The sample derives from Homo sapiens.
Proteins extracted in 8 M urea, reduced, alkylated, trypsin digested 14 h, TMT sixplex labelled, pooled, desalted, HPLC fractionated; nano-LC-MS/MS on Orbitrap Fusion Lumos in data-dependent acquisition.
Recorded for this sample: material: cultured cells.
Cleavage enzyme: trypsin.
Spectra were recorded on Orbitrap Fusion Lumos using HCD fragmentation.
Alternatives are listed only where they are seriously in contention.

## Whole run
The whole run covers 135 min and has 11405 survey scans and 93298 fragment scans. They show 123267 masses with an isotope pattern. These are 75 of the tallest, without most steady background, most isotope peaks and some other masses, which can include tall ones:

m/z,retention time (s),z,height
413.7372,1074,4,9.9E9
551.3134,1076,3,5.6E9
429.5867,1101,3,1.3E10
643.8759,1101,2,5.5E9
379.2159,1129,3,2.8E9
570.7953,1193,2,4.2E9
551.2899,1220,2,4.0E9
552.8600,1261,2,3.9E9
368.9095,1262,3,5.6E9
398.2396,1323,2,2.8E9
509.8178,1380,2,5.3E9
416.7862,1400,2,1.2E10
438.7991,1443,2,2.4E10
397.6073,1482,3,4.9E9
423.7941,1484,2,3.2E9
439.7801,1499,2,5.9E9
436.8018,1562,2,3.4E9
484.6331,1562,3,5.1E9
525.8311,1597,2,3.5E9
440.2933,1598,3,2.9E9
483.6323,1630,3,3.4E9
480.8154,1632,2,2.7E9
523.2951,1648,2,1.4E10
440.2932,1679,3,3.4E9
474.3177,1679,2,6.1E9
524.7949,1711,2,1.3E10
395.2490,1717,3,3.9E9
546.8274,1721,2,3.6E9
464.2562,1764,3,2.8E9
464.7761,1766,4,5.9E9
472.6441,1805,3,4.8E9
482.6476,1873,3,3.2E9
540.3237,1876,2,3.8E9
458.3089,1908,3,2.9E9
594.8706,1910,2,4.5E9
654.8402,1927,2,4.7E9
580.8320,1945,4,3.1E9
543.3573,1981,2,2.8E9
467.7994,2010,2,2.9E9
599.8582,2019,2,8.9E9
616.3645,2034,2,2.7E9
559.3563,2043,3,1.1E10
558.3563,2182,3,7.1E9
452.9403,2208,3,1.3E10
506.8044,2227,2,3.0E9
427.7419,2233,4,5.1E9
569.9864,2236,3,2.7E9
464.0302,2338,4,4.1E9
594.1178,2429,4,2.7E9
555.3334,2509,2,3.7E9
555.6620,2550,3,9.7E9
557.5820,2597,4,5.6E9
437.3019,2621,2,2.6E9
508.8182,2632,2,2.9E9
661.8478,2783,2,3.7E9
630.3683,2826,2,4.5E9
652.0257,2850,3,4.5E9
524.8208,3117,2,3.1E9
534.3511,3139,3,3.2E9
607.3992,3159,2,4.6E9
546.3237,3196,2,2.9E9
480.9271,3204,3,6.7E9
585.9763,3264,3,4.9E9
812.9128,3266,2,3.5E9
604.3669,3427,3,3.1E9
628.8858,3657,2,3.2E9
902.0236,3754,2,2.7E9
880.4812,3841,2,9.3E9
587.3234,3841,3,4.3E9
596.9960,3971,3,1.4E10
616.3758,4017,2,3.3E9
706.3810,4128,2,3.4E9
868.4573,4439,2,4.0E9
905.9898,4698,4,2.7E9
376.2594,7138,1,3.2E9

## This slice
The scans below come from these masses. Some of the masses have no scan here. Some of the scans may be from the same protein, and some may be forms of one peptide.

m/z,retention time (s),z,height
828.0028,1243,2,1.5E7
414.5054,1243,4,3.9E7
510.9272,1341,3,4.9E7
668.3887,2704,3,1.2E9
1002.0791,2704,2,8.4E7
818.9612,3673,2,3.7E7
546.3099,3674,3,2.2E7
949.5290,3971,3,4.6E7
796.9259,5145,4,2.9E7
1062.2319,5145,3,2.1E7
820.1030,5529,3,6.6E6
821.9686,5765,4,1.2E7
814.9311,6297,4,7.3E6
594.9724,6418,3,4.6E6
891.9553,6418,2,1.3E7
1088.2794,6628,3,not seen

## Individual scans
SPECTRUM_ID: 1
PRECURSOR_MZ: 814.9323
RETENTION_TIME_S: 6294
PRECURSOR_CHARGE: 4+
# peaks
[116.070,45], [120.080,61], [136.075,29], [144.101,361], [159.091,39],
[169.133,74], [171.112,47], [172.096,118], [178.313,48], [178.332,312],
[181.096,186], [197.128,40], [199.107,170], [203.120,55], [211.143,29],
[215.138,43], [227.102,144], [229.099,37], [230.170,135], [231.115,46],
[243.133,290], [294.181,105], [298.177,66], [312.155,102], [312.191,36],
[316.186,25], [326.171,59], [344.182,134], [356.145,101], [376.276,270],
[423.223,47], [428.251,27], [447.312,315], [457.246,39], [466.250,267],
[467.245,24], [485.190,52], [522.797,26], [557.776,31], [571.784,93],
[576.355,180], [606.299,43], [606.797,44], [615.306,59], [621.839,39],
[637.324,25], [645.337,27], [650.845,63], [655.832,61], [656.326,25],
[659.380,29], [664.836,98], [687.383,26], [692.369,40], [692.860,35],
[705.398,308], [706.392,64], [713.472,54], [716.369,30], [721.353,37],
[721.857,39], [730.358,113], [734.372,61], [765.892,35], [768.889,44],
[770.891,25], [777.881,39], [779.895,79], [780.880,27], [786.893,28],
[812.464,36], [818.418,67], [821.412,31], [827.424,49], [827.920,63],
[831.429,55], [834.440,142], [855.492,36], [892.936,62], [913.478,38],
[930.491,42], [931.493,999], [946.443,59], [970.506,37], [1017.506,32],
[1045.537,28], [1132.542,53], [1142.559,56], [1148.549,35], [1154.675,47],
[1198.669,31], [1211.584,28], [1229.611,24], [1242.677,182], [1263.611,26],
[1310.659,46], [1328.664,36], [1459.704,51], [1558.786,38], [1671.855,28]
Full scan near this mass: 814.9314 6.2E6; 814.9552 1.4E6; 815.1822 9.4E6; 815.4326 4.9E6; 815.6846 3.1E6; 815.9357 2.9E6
Explained peaks: y1 (376.276), y2 (447.312), y3 (576.355), y4 (705.398), y5 (834.440), y6 (931.493), y6(2+) (466.250), y7(2+) (522.797), y9 (1242.677), y9(2+) (621.839), b6 (812.464), b8 (1198.669), b12(2+) (786.893), b13 (1671.855), y4-18 (687.383), y6-18 (913.478), y6-18(2+) (457.246), b11-18(2+) (734.372), b12-18(2+) (777.881), b13-18(2+) (827.424), b14-18(2+) (892.936), internal-LPT-18 (294.181), internal-TPV (298.177), internal-PVD (312.155), internal-LPT (312.191), internal-PEE (356.145), internal-PEEE (485.190), imm(W) (159.091), intact tag (230.170), b13-18(2+)+i (827.920)
Suggested sequence: [TMT6plex]-VATPVDWK[Lactyl]DGDSVMVLPTIPEEEAK[TMT6plex]
ID confidence: more likely than not, 75%
Lower-ranked matches: other [less likely, 25%]

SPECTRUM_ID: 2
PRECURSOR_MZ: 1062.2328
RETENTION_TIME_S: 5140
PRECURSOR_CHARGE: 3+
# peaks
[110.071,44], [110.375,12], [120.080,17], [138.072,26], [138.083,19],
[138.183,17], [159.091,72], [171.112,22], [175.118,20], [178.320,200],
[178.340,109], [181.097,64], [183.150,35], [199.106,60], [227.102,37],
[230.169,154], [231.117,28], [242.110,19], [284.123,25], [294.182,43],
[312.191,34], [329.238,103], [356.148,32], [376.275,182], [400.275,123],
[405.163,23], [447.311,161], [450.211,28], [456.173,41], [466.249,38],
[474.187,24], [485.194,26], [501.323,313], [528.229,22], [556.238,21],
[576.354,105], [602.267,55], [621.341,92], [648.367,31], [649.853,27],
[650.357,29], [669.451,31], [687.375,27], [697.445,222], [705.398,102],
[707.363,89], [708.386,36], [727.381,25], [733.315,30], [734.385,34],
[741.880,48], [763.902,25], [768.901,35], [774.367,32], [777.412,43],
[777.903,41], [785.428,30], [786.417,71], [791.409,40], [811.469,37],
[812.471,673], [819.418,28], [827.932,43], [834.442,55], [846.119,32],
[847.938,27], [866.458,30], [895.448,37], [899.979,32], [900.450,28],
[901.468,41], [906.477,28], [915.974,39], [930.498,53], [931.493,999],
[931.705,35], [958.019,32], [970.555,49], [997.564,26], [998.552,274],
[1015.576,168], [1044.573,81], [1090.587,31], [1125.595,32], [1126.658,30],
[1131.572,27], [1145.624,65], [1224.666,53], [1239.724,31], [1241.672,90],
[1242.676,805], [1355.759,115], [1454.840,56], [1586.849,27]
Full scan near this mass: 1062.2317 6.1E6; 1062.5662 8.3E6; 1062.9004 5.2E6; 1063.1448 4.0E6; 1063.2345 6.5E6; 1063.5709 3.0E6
Explained peaks: y1 (376.275), y2 (447.311), y3 (576.354), y4 (705.398), y5 (834.442), y6 (931.493), y6(2+) (466.249), y7 (1044.573), y8 (1145.624), y9 (1242.676), y10 (1355.759), y11 (1454.840), b2 (171.112), b9 (1241.672), b9(2+) (621.341), b10(2+) (649.853), b11(2+) (707.363), b12-18(2+) (741.880), b13-18(2+) (791.409), internal-TP-18 (181.097), internal-TP (199.106), internal-PE (227.102), internal-VM (231.117), internal-LPT-18 (294.182), internal-LPT (312.191), internal-PEE (356.148), imm(W) (159.091), intact tag (230.169), b10(2+)+i (650.357)
Suggested sequence: VATPVDWK[TMT6plex]DGDSVMVLPTIPEEEAK[TMT6plex]
ID confidence: almost certain, 99%
Lower-ranked matches: n/a

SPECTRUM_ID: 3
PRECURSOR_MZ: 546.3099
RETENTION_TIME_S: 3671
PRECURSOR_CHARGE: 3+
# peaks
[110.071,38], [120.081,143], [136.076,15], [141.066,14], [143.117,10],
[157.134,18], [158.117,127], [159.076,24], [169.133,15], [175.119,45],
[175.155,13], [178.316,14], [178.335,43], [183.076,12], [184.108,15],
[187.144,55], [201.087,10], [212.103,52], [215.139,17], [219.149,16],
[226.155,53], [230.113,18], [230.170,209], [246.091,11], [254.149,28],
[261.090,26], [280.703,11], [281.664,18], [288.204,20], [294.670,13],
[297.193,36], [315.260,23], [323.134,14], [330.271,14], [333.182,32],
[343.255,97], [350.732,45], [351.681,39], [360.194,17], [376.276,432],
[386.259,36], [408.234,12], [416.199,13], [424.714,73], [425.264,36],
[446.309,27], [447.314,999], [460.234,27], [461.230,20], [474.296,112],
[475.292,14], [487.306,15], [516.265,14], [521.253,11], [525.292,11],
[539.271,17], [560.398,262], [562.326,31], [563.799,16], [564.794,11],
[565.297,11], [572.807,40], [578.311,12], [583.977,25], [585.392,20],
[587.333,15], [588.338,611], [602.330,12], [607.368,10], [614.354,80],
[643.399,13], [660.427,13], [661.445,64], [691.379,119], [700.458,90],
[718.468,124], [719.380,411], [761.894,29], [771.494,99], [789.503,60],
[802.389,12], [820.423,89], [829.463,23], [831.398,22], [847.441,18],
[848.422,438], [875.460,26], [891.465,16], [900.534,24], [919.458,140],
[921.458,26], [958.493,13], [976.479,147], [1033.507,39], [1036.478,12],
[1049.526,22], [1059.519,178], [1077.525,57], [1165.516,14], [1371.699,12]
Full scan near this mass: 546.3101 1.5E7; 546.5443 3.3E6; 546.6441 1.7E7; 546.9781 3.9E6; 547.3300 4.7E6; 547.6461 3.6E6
Explained peaks: y1 (376.276), y2 (447.314), y3 (560.398), y3(2+) (280.703), y4 (661.445), y5 (718.468), y6 (789.503), y8(2+) (525.292), b1 (343.255), b2 (474.296), b3 (588.338), b4 (719.380), b5 (848.422), b6 (919.458), b7 (976.479), b8 (1077.525), y5-18 (700.458), y5-18(2+) (350.732), y6-18 (771.494), y7-18 (900.534), b5-17 (831.398), b8-18 (1059.519), a1 (315.260), a4 (691.379), a5 (820.423), a6 (891.465), a8 (1049.526), internal-GT-18 (141.066), internal-GT (159.076), internal-EA-18 (183.076), internal-TL-28 (187.144), internal-EA (201.087), internal-AGT-18 (212.103), internal-TL (215.139), internal-AGT (230.113), internal-MN (246.091), internal-ME (261.090), intact tag (230.170)
Suggested sequence: [TMT6plex]-IMNMEAGTLAK[TMT6plex]
ID confidence: almost certain, 99%
Lower-ranked matches: n/a

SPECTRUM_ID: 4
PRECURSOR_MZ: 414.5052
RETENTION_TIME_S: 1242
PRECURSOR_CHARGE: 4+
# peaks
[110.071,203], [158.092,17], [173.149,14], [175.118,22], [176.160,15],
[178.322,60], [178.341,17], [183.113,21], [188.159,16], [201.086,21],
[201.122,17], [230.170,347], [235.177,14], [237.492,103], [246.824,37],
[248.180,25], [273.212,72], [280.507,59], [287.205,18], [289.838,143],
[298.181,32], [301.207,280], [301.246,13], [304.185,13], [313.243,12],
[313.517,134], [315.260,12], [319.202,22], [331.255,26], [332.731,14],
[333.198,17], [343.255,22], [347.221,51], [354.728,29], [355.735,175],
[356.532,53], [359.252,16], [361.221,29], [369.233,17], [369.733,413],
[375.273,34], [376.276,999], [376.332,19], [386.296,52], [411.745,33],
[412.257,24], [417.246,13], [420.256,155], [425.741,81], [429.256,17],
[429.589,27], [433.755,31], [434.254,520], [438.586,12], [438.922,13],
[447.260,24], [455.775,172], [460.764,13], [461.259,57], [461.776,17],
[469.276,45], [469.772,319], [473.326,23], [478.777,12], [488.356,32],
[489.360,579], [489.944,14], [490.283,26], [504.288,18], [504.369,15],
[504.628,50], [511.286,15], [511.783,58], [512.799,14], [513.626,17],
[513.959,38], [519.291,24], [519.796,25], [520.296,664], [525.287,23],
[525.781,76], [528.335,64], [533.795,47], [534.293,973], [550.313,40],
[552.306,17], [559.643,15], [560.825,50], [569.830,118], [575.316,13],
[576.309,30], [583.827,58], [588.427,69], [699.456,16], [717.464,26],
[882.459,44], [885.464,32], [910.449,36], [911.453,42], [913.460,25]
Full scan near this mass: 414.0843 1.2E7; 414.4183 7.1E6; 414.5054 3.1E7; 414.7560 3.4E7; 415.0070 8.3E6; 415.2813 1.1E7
Explained peaks: y1 (376.276), y2 (489.360), y3 (588.427), y4 (717.464), b4(2+) (369.733), b4(3+) (246.824), b5(2+) (434.254), b5(3+) (289.838), b6(2+) (469.772), b6(3+) (313.517), b7(2+) (534.293), b7(3+) (356.532), b8(2+) (583.827), y1-17 (359.252), y4-18 (699.456), y7-17(2+) (519.291), b4-17(2+) (361.221), b5-17(2+) (425.741), b6-18(2+) (460.764), b6-17(2+) (461.259), b7-18(2+) (525.287), b7-17(2+) (525.781), b8-17(2+) (575.316), internal-EA (201.086), imm(H) (110.071), intact tag (230.170), y7-17(2+)+i (519.796)
Suggested sequence: RK[TMT6plex]SHEAEVLK[TMT6plex]
ID confidence: almost certain, 99%
Lower-ranked matches: n/a

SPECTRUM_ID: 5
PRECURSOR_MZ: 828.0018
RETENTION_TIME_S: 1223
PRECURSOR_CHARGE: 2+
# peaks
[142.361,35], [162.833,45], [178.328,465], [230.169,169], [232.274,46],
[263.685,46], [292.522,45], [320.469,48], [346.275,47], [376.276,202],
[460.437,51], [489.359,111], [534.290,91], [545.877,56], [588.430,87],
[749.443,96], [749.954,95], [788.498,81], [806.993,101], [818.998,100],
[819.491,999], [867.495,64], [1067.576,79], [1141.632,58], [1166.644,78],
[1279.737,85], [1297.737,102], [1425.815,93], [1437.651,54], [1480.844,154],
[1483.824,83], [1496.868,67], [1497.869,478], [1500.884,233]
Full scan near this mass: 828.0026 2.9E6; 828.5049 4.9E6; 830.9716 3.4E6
Same neutral mass as scan 4, in a different charge state and at about the same time. Recurring here: that scan's b7(2+), y1, y2 and y3.
Explained peaks: y1 (376.276), y2 (489.359), y3 (588.430), y5 (788.498), y8 (1141.632), y9(2+) (749.954), b5 (867.495), b7 (1067.576), b7(2+) (534.290), b8 (1166.644), b9 (1279.737), precursor-18(2+) (818.998), precursor-17(2+) (819.491), intact tag (230.169)
Suggested sequence: RK[TMT6plex]SHEAEVLK[TMT6plex]
ID confidence: almost certain, 99%
Lower-ranked matches: n/a

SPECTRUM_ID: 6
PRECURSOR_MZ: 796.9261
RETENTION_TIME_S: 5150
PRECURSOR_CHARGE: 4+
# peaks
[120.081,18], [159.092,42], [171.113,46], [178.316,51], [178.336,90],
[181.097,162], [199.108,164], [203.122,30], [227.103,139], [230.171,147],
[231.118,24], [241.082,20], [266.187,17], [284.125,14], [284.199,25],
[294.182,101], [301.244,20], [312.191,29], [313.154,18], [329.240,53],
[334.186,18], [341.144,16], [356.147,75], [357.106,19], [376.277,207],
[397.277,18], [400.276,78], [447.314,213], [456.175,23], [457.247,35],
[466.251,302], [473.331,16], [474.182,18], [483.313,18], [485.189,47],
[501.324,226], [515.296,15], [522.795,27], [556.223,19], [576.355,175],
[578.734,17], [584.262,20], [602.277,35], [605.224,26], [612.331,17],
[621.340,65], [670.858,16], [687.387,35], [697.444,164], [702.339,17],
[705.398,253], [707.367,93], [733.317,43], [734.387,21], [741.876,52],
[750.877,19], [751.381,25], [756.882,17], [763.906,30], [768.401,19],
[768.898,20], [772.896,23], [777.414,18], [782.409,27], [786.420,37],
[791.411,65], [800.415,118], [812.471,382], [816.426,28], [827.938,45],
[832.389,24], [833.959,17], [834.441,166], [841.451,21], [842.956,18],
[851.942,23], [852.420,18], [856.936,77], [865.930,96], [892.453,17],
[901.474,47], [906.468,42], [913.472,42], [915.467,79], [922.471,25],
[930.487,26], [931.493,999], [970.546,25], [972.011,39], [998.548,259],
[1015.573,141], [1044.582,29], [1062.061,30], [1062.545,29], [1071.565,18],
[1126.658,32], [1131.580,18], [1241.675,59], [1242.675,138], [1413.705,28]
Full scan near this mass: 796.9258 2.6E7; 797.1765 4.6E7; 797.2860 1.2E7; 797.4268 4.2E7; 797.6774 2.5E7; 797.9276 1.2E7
The same neutral mass as scan 2, in a different charge state and at about the same time. Shared peaks include scan 2's y2, y3, y4, y5, y6, y6(2+), y7 and y9.
Explained peaks: y1 (376.277), y2 (447.314), y3 (576.355), y4 (705.398), y5 (834.441), y6 (931.493), y6(2+) (466.251), y7 (1044.582), y7(2+) (522.795), y9 (1242.675), y20(3+) (906.468), b2 (171.113), b8 (1126.658), b9 (1241.675), b9(2+) (621.340), b11 (1413.705), b11(2+) (707.367), b12(2+) (750.877), b13(2+) (800.415), b14(2+) (865.930), b15(2+) (915.467), b16(2+) (972.011), y4-18 (687.387), y5-18 (816.426), y6-18 (913.472), y6-18(2+) (457.247), y13-18(2+) (833.959), b7-18 (751.381), b9-18(2+) (612.331), b12-18(2+) (741.876), b13-18(2+) (791.411), b14-18(2+) (856.936), b18-18(2+) (1062.061), b18-17(2+) (1062.545), internal-TP-18 (181.097), internal-TP (199.108), internal-VM-28 (203.122), internal-PE (227.103), internal-VM (231.118), internal-LPT-18 (294.182), internal-LPT (312.191), internal-PEE (356.147), internal-PEEE (485.189), internal-PEEEA (556.223), imm(W) (159.092), intact tag (230.171)
Suggested sequence: VATPVDWK[TMT6plex]DGDSVMVLPTIPEEEAK[TMT6plex]
ID confidence: almost certain, 99%
Lower-ranked matches: n/a

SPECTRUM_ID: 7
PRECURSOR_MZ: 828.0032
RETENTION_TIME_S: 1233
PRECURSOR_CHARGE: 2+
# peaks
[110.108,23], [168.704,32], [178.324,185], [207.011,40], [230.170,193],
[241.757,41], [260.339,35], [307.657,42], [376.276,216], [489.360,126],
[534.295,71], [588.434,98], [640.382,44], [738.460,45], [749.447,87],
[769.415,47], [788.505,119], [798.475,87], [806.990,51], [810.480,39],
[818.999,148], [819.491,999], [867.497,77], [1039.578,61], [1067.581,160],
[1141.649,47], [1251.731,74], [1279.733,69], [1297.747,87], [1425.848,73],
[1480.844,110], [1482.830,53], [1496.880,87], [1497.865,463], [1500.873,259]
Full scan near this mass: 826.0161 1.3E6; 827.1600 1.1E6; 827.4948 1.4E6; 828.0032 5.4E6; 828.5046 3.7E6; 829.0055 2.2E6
The same neutral mass as scan 4, in a different charge state and at about the same time. The peaks in common include that scan's b7(2+), y1, y2 and y3.
Explained peaks: y1 (376.276), y2 (489.360), y3 (588.434), y5 (788.505), y8 (1141.649), b4 (738.460), b5 (867.497), b7 (1067.581), b7(2+) (534.295), b9 (1279.733), a9 (1251.731), precursor-18(2+) (818.999), precursor-17(2+) (819.491), intact tag (230.170)
Suggested sequence: RK[TMT6plex]SHEAEVLK[TMT6plex]
ID confidence: almost certain, 99%
Lower-ranked matches: n/a

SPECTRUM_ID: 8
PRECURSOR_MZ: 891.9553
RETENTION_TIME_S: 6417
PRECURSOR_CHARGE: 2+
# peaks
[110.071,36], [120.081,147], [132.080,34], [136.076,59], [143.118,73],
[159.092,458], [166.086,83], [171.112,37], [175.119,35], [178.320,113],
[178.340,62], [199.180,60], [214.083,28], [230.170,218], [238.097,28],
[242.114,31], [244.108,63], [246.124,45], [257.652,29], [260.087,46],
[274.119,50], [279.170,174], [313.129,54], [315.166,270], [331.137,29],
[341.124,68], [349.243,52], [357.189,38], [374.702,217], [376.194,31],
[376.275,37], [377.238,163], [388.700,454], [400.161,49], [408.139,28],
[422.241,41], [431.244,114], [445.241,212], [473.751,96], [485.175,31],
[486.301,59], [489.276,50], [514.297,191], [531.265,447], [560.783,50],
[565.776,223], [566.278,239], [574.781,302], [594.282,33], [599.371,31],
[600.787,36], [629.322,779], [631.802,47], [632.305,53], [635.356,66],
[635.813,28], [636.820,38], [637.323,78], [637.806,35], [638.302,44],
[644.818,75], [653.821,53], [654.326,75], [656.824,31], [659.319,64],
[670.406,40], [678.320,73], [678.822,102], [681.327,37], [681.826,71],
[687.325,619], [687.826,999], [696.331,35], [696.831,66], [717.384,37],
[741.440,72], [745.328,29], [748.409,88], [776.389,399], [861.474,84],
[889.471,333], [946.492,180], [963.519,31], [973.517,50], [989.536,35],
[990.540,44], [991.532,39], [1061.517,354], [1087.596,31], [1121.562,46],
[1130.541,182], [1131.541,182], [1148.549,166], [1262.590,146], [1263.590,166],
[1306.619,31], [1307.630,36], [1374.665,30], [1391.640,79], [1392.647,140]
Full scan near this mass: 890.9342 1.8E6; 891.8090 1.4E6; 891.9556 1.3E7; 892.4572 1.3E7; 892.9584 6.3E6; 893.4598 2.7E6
Explained peaks: y1 (166.086), y2 (279.170), y5 (635.356), b1 (377.238), b2 (514.297), b3 (629.322), b4 (776.389), b5 (889.471), b6 (946.492), b6(2+) (473.751), b7 (1061.517), b7(2+) (531.265), b8 (1148.549), b8(2+) (574.781), b10 (1391.640), b10(2+) (696.331), b8-18 (1130.541), b8-18(2+) (565.776), b10-18(2+) (687.325), a1 (349.243), a2 (486.301), a5 (861.474), internal-LG-28 (143.118), internal-LG (171.112), internal-WG (244.108), internal-SW-28 (246.124), internal-GDS (260.087), internal-SW (274.119), internal-SWG-18 (313.129), internal-SWG (331.137), internal-WGI (357.189), internal-HDF (400.161), imm(H) (110.071), imm(F) (120.081), imm(W) (159.092), intact tag (230.170), b8-18(2+)+i (566.278), b10-18(2+)+i (687.826), b8-18+i (1131.541)
Suggested sequence: [TMT6plex]-FHDFLGDSWGILF
ID confidence: almost certain, 99%
Lower-ranked matches: n/a

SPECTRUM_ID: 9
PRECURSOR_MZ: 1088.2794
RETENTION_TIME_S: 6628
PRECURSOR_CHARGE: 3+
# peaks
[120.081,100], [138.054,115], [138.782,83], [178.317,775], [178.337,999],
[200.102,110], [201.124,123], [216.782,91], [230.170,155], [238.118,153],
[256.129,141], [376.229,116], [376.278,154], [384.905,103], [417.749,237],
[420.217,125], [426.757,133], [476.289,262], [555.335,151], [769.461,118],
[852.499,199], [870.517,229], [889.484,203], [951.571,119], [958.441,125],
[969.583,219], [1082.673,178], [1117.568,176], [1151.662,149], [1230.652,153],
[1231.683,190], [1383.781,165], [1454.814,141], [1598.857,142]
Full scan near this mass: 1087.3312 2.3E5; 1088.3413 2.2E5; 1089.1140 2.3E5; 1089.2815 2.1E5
Explained peaks: y4 (420.217), y9 (889.484), y11 (1117.568), y12 (1230.652), y16 (1598.857), b3 (555.335), b5 (769.461), b6 (870.517), b7 (969.583), b8 (1082.673), b11 (1383.781), b12 (1454.814), b6-18 (852.499), b7-18 (951.571), b9-18 (1151.662), internal-AAG (200.102), internal-PGT-18 (238.118), internal-PGT (256.129), intact tag (230.170)
Suggested sequence: [TMT6plex]-LPDLTTVISVDAPLPGTLLLDEVVAAGSTR
ID confidence: highly likely, 90%
Lower-ranked matches: n/a

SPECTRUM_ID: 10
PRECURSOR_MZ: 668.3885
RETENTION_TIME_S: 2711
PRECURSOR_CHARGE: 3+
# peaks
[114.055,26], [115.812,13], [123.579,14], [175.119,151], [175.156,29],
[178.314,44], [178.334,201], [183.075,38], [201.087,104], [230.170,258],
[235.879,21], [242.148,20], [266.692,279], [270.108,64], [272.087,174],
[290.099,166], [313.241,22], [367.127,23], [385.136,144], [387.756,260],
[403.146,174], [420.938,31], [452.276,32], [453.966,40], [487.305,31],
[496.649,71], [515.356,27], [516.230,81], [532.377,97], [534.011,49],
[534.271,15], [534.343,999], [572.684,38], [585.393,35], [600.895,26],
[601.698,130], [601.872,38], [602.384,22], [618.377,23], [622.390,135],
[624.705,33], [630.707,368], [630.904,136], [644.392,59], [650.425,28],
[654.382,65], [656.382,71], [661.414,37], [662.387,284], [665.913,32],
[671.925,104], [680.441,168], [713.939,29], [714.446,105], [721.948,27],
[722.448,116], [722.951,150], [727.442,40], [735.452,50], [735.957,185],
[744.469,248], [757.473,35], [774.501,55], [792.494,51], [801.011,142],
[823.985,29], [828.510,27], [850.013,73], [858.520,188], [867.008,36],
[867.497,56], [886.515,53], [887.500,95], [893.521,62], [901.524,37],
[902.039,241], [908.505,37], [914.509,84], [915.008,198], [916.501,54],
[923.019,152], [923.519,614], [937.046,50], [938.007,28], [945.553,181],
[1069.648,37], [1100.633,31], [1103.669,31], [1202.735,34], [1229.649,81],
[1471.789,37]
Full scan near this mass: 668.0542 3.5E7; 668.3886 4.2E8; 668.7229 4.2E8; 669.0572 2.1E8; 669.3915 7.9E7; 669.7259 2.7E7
Explained peaks: y1 (175.119), y2 (532.377), y2(2+) (266.692), y3 (661.414), y4 (774.501), y4(2+) (387.756), y5(2+) (452.276), y6(2+) (630.904), y7(2+) (680.441), y8(2+) (744.469), y9(2+) (801.011), y10(2+) (858.520), y10(3+) (572.684), y11(2+) (902.039), y11(3+) (601.698), y12(2+) (945.553), y12(3+) (630.707), b1 (114.055), b2 (201.087), b4 (403.146), b5 (516.230), b9 (1229.649), b11 (1471.789), y3-17 (644.392), y4-17 (757.473), y5-17 (886.515), y6-17(2+) (622.390), y7-17(2+) (671.925), y8-17(2+) (735.957), y9-17(2+) (792.494), y10-17(2+) (850.013), y11-17(2+) (893.521), y12-17(2+) (937.046), b2-18 (183.075), b3-18 (270.108), b4-18 (385.136), precursor-18(3+) (662.387), internal-IQ (242.148), internal-SSD-18 (272.087), internal-SSD (290.099), internal-K[TMT6plex]E (487.305), internal-QVK[TMT6plex] (585.393), intact tag (230.170)
Suggested sequence: [Acetyl]-ASSDIQVK[TMT6plex]ELEK[TMT6plex]R
ID confidence: almost certain, 99%
Lower-ranked matches: n/a

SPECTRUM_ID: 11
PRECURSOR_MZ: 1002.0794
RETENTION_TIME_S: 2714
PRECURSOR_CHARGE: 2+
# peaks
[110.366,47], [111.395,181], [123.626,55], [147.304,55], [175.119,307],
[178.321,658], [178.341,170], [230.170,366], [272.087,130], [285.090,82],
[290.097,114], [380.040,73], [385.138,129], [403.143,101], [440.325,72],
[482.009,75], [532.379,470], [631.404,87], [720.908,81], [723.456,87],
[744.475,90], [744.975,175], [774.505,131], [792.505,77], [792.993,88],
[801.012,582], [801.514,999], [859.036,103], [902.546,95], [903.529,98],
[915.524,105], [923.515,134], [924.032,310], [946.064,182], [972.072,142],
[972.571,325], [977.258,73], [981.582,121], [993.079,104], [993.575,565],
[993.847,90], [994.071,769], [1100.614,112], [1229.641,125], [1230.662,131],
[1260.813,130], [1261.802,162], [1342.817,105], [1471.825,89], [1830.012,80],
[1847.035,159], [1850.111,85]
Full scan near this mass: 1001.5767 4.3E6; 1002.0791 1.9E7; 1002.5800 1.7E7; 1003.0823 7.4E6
Same neutral mass as scan 10, at another charge and at about the same time. Recurring here: that scan's b4, b9, y1, y2, y4, y8(2+) and y9(2+).
Explained peaks: y1 (175.119), y2 (532.379), y4 (774.505), y5 (903.529), y6 (1260.813), y8(2+) (744.475), y9(2+) (801.012), b4 (403.143), b8 (1100.614), b9 (1229.641), y9-17(2+) (792.505), b4-18 (385.138), precursor-18(2+) (993.079), precursor-17(2+) (993.575), internal-SSD-18 (272.087), internal-SSD (290.097), intact tag (230.170), y9(2+)+i (801.514), precursor-17(2+)+i (994.071)
Suggested sequence: [Acetyl]-ASSDIQVK[TMT6plex]ELEK[TMT6plex]R
ID confidence: almost certain, 99%
Lower-ranked matches: n/a

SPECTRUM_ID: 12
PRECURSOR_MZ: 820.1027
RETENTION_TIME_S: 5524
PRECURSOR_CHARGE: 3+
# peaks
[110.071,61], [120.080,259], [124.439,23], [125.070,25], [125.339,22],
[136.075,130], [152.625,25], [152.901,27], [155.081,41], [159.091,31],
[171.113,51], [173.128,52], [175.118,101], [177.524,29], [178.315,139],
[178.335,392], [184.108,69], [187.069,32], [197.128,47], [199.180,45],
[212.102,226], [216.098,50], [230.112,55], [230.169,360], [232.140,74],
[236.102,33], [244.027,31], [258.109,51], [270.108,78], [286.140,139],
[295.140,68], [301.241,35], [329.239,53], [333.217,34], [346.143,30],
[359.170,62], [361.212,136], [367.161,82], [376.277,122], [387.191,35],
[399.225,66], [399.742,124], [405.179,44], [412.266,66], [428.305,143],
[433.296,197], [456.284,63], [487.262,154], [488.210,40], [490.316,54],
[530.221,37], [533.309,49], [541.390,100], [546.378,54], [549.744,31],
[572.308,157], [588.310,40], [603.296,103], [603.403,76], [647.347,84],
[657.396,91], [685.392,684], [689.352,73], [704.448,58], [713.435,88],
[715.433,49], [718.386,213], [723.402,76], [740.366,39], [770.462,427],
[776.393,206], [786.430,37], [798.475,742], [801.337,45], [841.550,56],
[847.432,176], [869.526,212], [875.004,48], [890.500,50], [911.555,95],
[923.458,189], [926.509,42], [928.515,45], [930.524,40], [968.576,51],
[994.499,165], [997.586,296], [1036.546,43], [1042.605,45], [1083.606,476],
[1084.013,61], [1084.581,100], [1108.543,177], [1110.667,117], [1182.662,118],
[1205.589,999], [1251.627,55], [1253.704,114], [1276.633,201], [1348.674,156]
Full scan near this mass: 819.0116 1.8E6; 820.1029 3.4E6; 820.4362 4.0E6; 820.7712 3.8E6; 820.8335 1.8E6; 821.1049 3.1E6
Explained peaks: y1 (175.118), y2 (232.140), y5 (533.309), y6 (647.347), y7 (718.386), y8 (847.432), y9 (994.499), y10 (1108.543), y11 (1205.589), y11(2+) (603.296), y12 (1276.633), b1 (361.212), b4 (572.308), b5 (685.392), b6 (798.475), b7 (911.555), b8 (968.576), b9 (1083.606), b10 (1182.662), b11 (1253.704), a1 (333.217), a5 (657.396), internal-PG (155.081), internal-GL (171.113), internal-PN-28 (184.108), internal-PN (212.102), internal-NT (216.098), internal-LGD (286.140), internal-PNF (359.170), internal-LLGD (399.225), imm(F) (120.080), intact tag (230.169)
Suggested sequence: [TMT6plex]-MPGGLLLGDVAPNFEANTTVGR
ID confidence: almost certain, 99%
Lower-ranked matches: n/a

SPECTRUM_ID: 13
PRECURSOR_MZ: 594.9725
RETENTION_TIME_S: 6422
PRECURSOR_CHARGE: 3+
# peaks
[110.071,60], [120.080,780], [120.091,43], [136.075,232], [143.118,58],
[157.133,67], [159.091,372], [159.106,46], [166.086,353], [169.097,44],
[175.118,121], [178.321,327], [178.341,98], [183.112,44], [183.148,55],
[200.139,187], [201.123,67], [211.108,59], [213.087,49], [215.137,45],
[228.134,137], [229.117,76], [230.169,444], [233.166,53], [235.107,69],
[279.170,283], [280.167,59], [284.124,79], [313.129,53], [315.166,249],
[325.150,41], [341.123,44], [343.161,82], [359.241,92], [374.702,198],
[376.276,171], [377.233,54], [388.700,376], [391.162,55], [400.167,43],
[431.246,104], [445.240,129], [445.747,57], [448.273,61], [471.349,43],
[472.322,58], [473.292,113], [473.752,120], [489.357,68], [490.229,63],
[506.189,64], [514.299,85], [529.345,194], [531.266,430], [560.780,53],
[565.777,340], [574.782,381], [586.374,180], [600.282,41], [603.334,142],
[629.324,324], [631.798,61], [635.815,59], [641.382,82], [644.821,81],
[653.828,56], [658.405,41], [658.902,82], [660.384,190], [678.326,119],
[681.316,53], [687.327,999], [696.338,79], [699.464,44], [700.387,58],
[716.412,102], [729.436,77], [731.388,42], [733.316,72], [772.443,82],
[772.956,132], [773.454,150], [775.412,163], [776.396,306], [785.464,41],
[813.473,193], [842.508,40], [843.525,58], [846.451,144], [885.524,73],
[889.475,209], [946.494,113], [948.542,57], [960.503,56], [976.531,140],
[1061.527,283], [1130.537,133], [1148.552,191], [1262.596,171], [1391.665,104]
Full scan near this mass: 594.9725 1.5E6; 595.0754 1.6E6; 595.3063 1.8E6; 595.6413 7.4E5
Same neutral mass as scan 8, in a different charge state and at about the same time. Recurring here: that scan's b7, b7(2+), b8, b8(2+), b10, b10(2+), y1 and y2.
Explained peaks: y1 (166.086), y2 (279.170), b1 (377.233), b2 (514.299), b3 (629.324), b3(2+) (315.166), b4 (776.396), b4(2+) (388.700), b5 (889.475), b5(2+) (445.240), b6 (946.494), b6(2+) (473.752), b7 (1061.527), b7(2+) (531.266), b8 (1148.552), b8(2+) (574.782), b10 (1391.665), b10(2+) (696.338), b8-18 (1130.537), b8-18(2+) (565.777), b10-18(2+) (687.327), imm(H) (110.071), imm(F) (120.080), imm(W) (159.091), intact tag (230.169)
Suggested sequence: [TMT6plex]-FHDFLGDSWGILF
ID confidence: almost certain, 99%
Lower-ranked matches: n/a

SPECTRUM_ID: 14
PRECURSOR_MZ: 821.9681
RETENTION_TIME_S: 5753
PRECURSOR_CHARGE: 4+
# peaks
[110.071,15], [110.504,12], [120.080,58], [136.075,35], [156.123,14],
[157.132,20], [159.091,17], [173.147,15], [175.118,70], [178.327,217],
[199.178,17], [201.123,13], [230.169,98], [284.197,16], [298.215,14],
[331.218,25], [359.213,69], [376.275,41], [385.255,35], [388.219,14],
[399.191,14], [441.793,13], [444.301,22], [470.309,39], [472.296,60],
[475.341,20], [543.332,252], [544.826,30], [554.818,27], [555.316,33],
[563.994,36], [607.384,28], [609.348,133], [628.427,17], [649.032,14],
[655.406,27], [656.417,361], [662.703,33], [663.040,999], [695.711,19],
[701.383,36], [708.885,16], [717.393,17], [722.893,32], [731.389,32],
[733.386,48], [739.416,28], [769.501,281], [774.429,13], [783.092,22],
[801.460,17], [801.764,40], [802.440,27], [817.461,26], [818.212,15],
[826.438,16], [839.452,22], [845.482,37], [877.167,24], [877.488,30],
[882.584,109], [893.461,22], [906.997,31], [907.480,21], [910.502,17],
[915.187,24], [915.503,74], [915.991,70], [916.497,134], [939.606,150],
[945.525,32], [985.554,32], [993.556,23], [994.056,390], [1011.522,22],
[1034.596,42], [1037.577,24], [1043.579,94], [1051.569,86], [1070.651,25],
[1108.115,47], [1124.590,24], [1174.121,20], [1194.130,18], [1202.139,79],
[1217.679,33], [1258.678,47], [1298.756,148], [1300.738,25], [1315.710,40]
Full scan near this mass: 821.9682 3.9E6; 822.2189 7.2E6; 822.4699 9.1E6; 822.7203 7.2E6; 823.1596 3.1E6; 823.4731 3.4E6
Explained peaks: y1 (175.118), y7 (731.389), y8(2+) (544.826), y9 (1217.679), y9(2+) (609.348), y11(2+) (845.482), y11(3+) (563.994), y13(2+) (945.525), y14(2+) (994.056), y14(3+) (663.040), y15(2+) (1051.569), y15(3+) (701.383), y16(2+) (1108.115), y18(2+) (1202.139), y18(3+) (801.764), y19(2+) (1258.678), y19(3+) (839.452), b1 (359.213), b2 (472.296), b3 (543.332), b4 (656.417), b5 (769.501), b6 (882.584), b7 (939.606), b8 (1070.651), b10 (1298.756), b15(2+) (1034.596), b23(3+) (1037.577), y14-17(2+) (985.554), a1 (331.218), a2 (444.301), a4 (628.427), precursor-18(4+) (817.461), internal-VT (201.123), internal-LLG (284.197), intact tag (230.169)
Suggested sequence: [TMT6plex]-ELAILLGMLDPAEK[TMT6plex]DEK[TMT6plex]GMPVTAR
ID confidence: almost certain, 99%
Lower-ranked matches: n/a

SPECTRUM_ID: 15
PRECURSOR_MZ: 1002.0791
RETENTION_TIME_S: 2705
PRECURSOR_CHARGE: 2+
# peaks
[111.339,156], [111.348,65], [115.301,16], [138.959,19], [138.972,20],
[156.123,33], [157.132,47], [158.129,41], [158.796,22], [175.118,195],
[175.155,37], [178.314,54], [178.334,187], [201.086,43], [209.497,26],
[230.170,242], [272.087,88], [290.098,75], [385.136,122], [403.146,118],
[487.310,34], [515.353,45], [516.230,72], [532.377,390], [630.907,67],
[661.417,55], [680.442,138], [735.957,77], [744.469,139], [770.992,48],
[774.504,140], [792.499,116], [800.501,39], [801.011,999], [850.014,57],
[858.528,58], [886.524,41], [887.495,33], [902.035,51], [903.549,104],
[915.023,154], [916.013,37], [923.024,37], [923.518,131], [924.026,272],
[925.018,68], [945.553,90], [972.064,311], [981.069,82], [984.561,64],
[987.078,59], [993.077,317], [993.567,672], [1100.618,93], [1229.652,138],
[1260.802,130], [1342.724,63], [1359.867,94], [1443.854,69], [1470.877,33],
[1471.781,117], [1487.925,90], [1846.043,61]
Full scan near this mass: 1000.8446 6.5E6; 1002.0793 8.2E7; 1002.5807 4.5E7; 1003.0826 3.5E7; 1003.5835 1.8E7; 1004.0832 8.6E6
Same neutral mass as scan 10, at another charge and at about the same time. The peaks in common include that scan's y4, y6(2+), y7(2+), y8(2+), y9(2+), y10(2+), y11(2+) and y12(2+).
Explained peaks: y1 (175.118), y2 (532.377), y3 (661.417), y4 (774.504), y5 (903.549), y6 (1260.802), y6(2+) (630.907), y7 (1359.867), y7(2+) (680.442), y8 (1487.925), y8(2+) (744.469), y9(2+) (801.011), y10(2+) (858.528), y11(2+) (902.035), y12(2+) (945.553), b2 (201.086), b4 (403.146), b5 (516.230), b8 (1100.618), b9 (1229.652), b10 (1342.724), b11 (1471.781), b12(2+) (915.023), y2-17 (515.353), y5-17 (886.524), y8-17(2+) (735.957), y9-17(2+) (792.499), y10-17(2+) (850.014), b4-18 (385.136), precursor-18(2+) (993.077), precursor-17(2+) (993.567), internal-SSD-18 (272.087), internal-SSD (290.098), internal-K[TMT6plex]E (487.310), intact tag (230.170)
Suggested sequence: [Acetyl]-ASSDIQVK[TMT6plex]ELEK[TMT6plex]R
ID confidence: almost certain, 99%
Lower-ranked matches: n/a

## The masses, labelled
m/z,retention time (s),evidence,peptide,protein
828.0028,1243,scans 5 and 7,RK[TMT6plex]SHEAEVLK[TMT6plex],STMN1
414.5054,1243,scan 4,RK[TMT6plex]SHEAEVLK[TMT6plex],STMN1
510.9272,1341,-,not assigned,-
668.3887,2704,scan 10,[Acetyl]-ASSDIQVK[TMT6plex]ELEK[TMT6plex]R,STMN1
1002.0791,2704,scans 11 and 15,[Acetyl]-ASSDIQVK[TMT6plex]ELEK[TMT6plex]R,STMN1
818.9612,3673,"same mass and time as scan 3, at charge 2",[TMT6plex]-IMNMEAGTLAK[TMT6plex],ACSF2
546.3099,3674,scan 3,[TMT6plex]-IMNMEAGTLAK[TMT6plex],ACSF2
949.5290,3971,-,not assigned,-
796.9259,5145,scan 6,VATPVDWK[TMT6plex]DGDSVMVLPTIPEEEAK[TMT6plex],PRDX6
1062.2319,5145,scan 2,VATPVDWK[TMT6plex]DGDSVMVLPTIPEEEAK[TMT6plex],PRDX6
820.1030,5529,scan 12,[TMT6plex]-MPGGLLLGDVAPNFEANTTVGR,PRDX6
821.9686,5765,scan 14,[TMT6plex]-ELAILLGMLDPAEK[TMT6plex]DEK[TMT6plex]GMPVTAR,PRDX6
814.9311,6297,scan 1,[TMT6plex]-VATPVDWK[Lactyl]DGDSVMVLPTIPEEEAK[TMT6plex] (uncertain),"PRDX6, if the peptide is right"
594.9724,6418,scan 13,[TMT6plex]-FHDFLGDSWGILF,PRDX6
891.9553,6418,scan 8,[TMT6plex]-FHDFLGDSWGILF,PRDX6
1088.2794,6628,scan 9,[TMT6plex]-LPDLTTVISVDAPLPGTLLLDEVVAAGSTR,ACSF2

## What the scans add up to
- Scans 2, 6, 8, 12, 13 and 14: 4 peptides of Peroxiredoxin-6 (PRDX6, P30041). These scans cover residues 1-22, 25-37, 109-132 and 175-199 of its 224 residues. Scan 1 may belong here too.
- Scans 3 and 9: 2 peptides of Medium-chain acyl-CoA ligase ACSF2, mitochondrial (ACSF2, Q96CM8). These scans cover residues 210-239 and 444-454 of its 615 residues.
- Scans 4, 5, 7, 10, 11 and 15: 2 peptides of Stathmin (STMN1, P16949). These scans cover residues 2-14 and 61-70 of its 149 residues.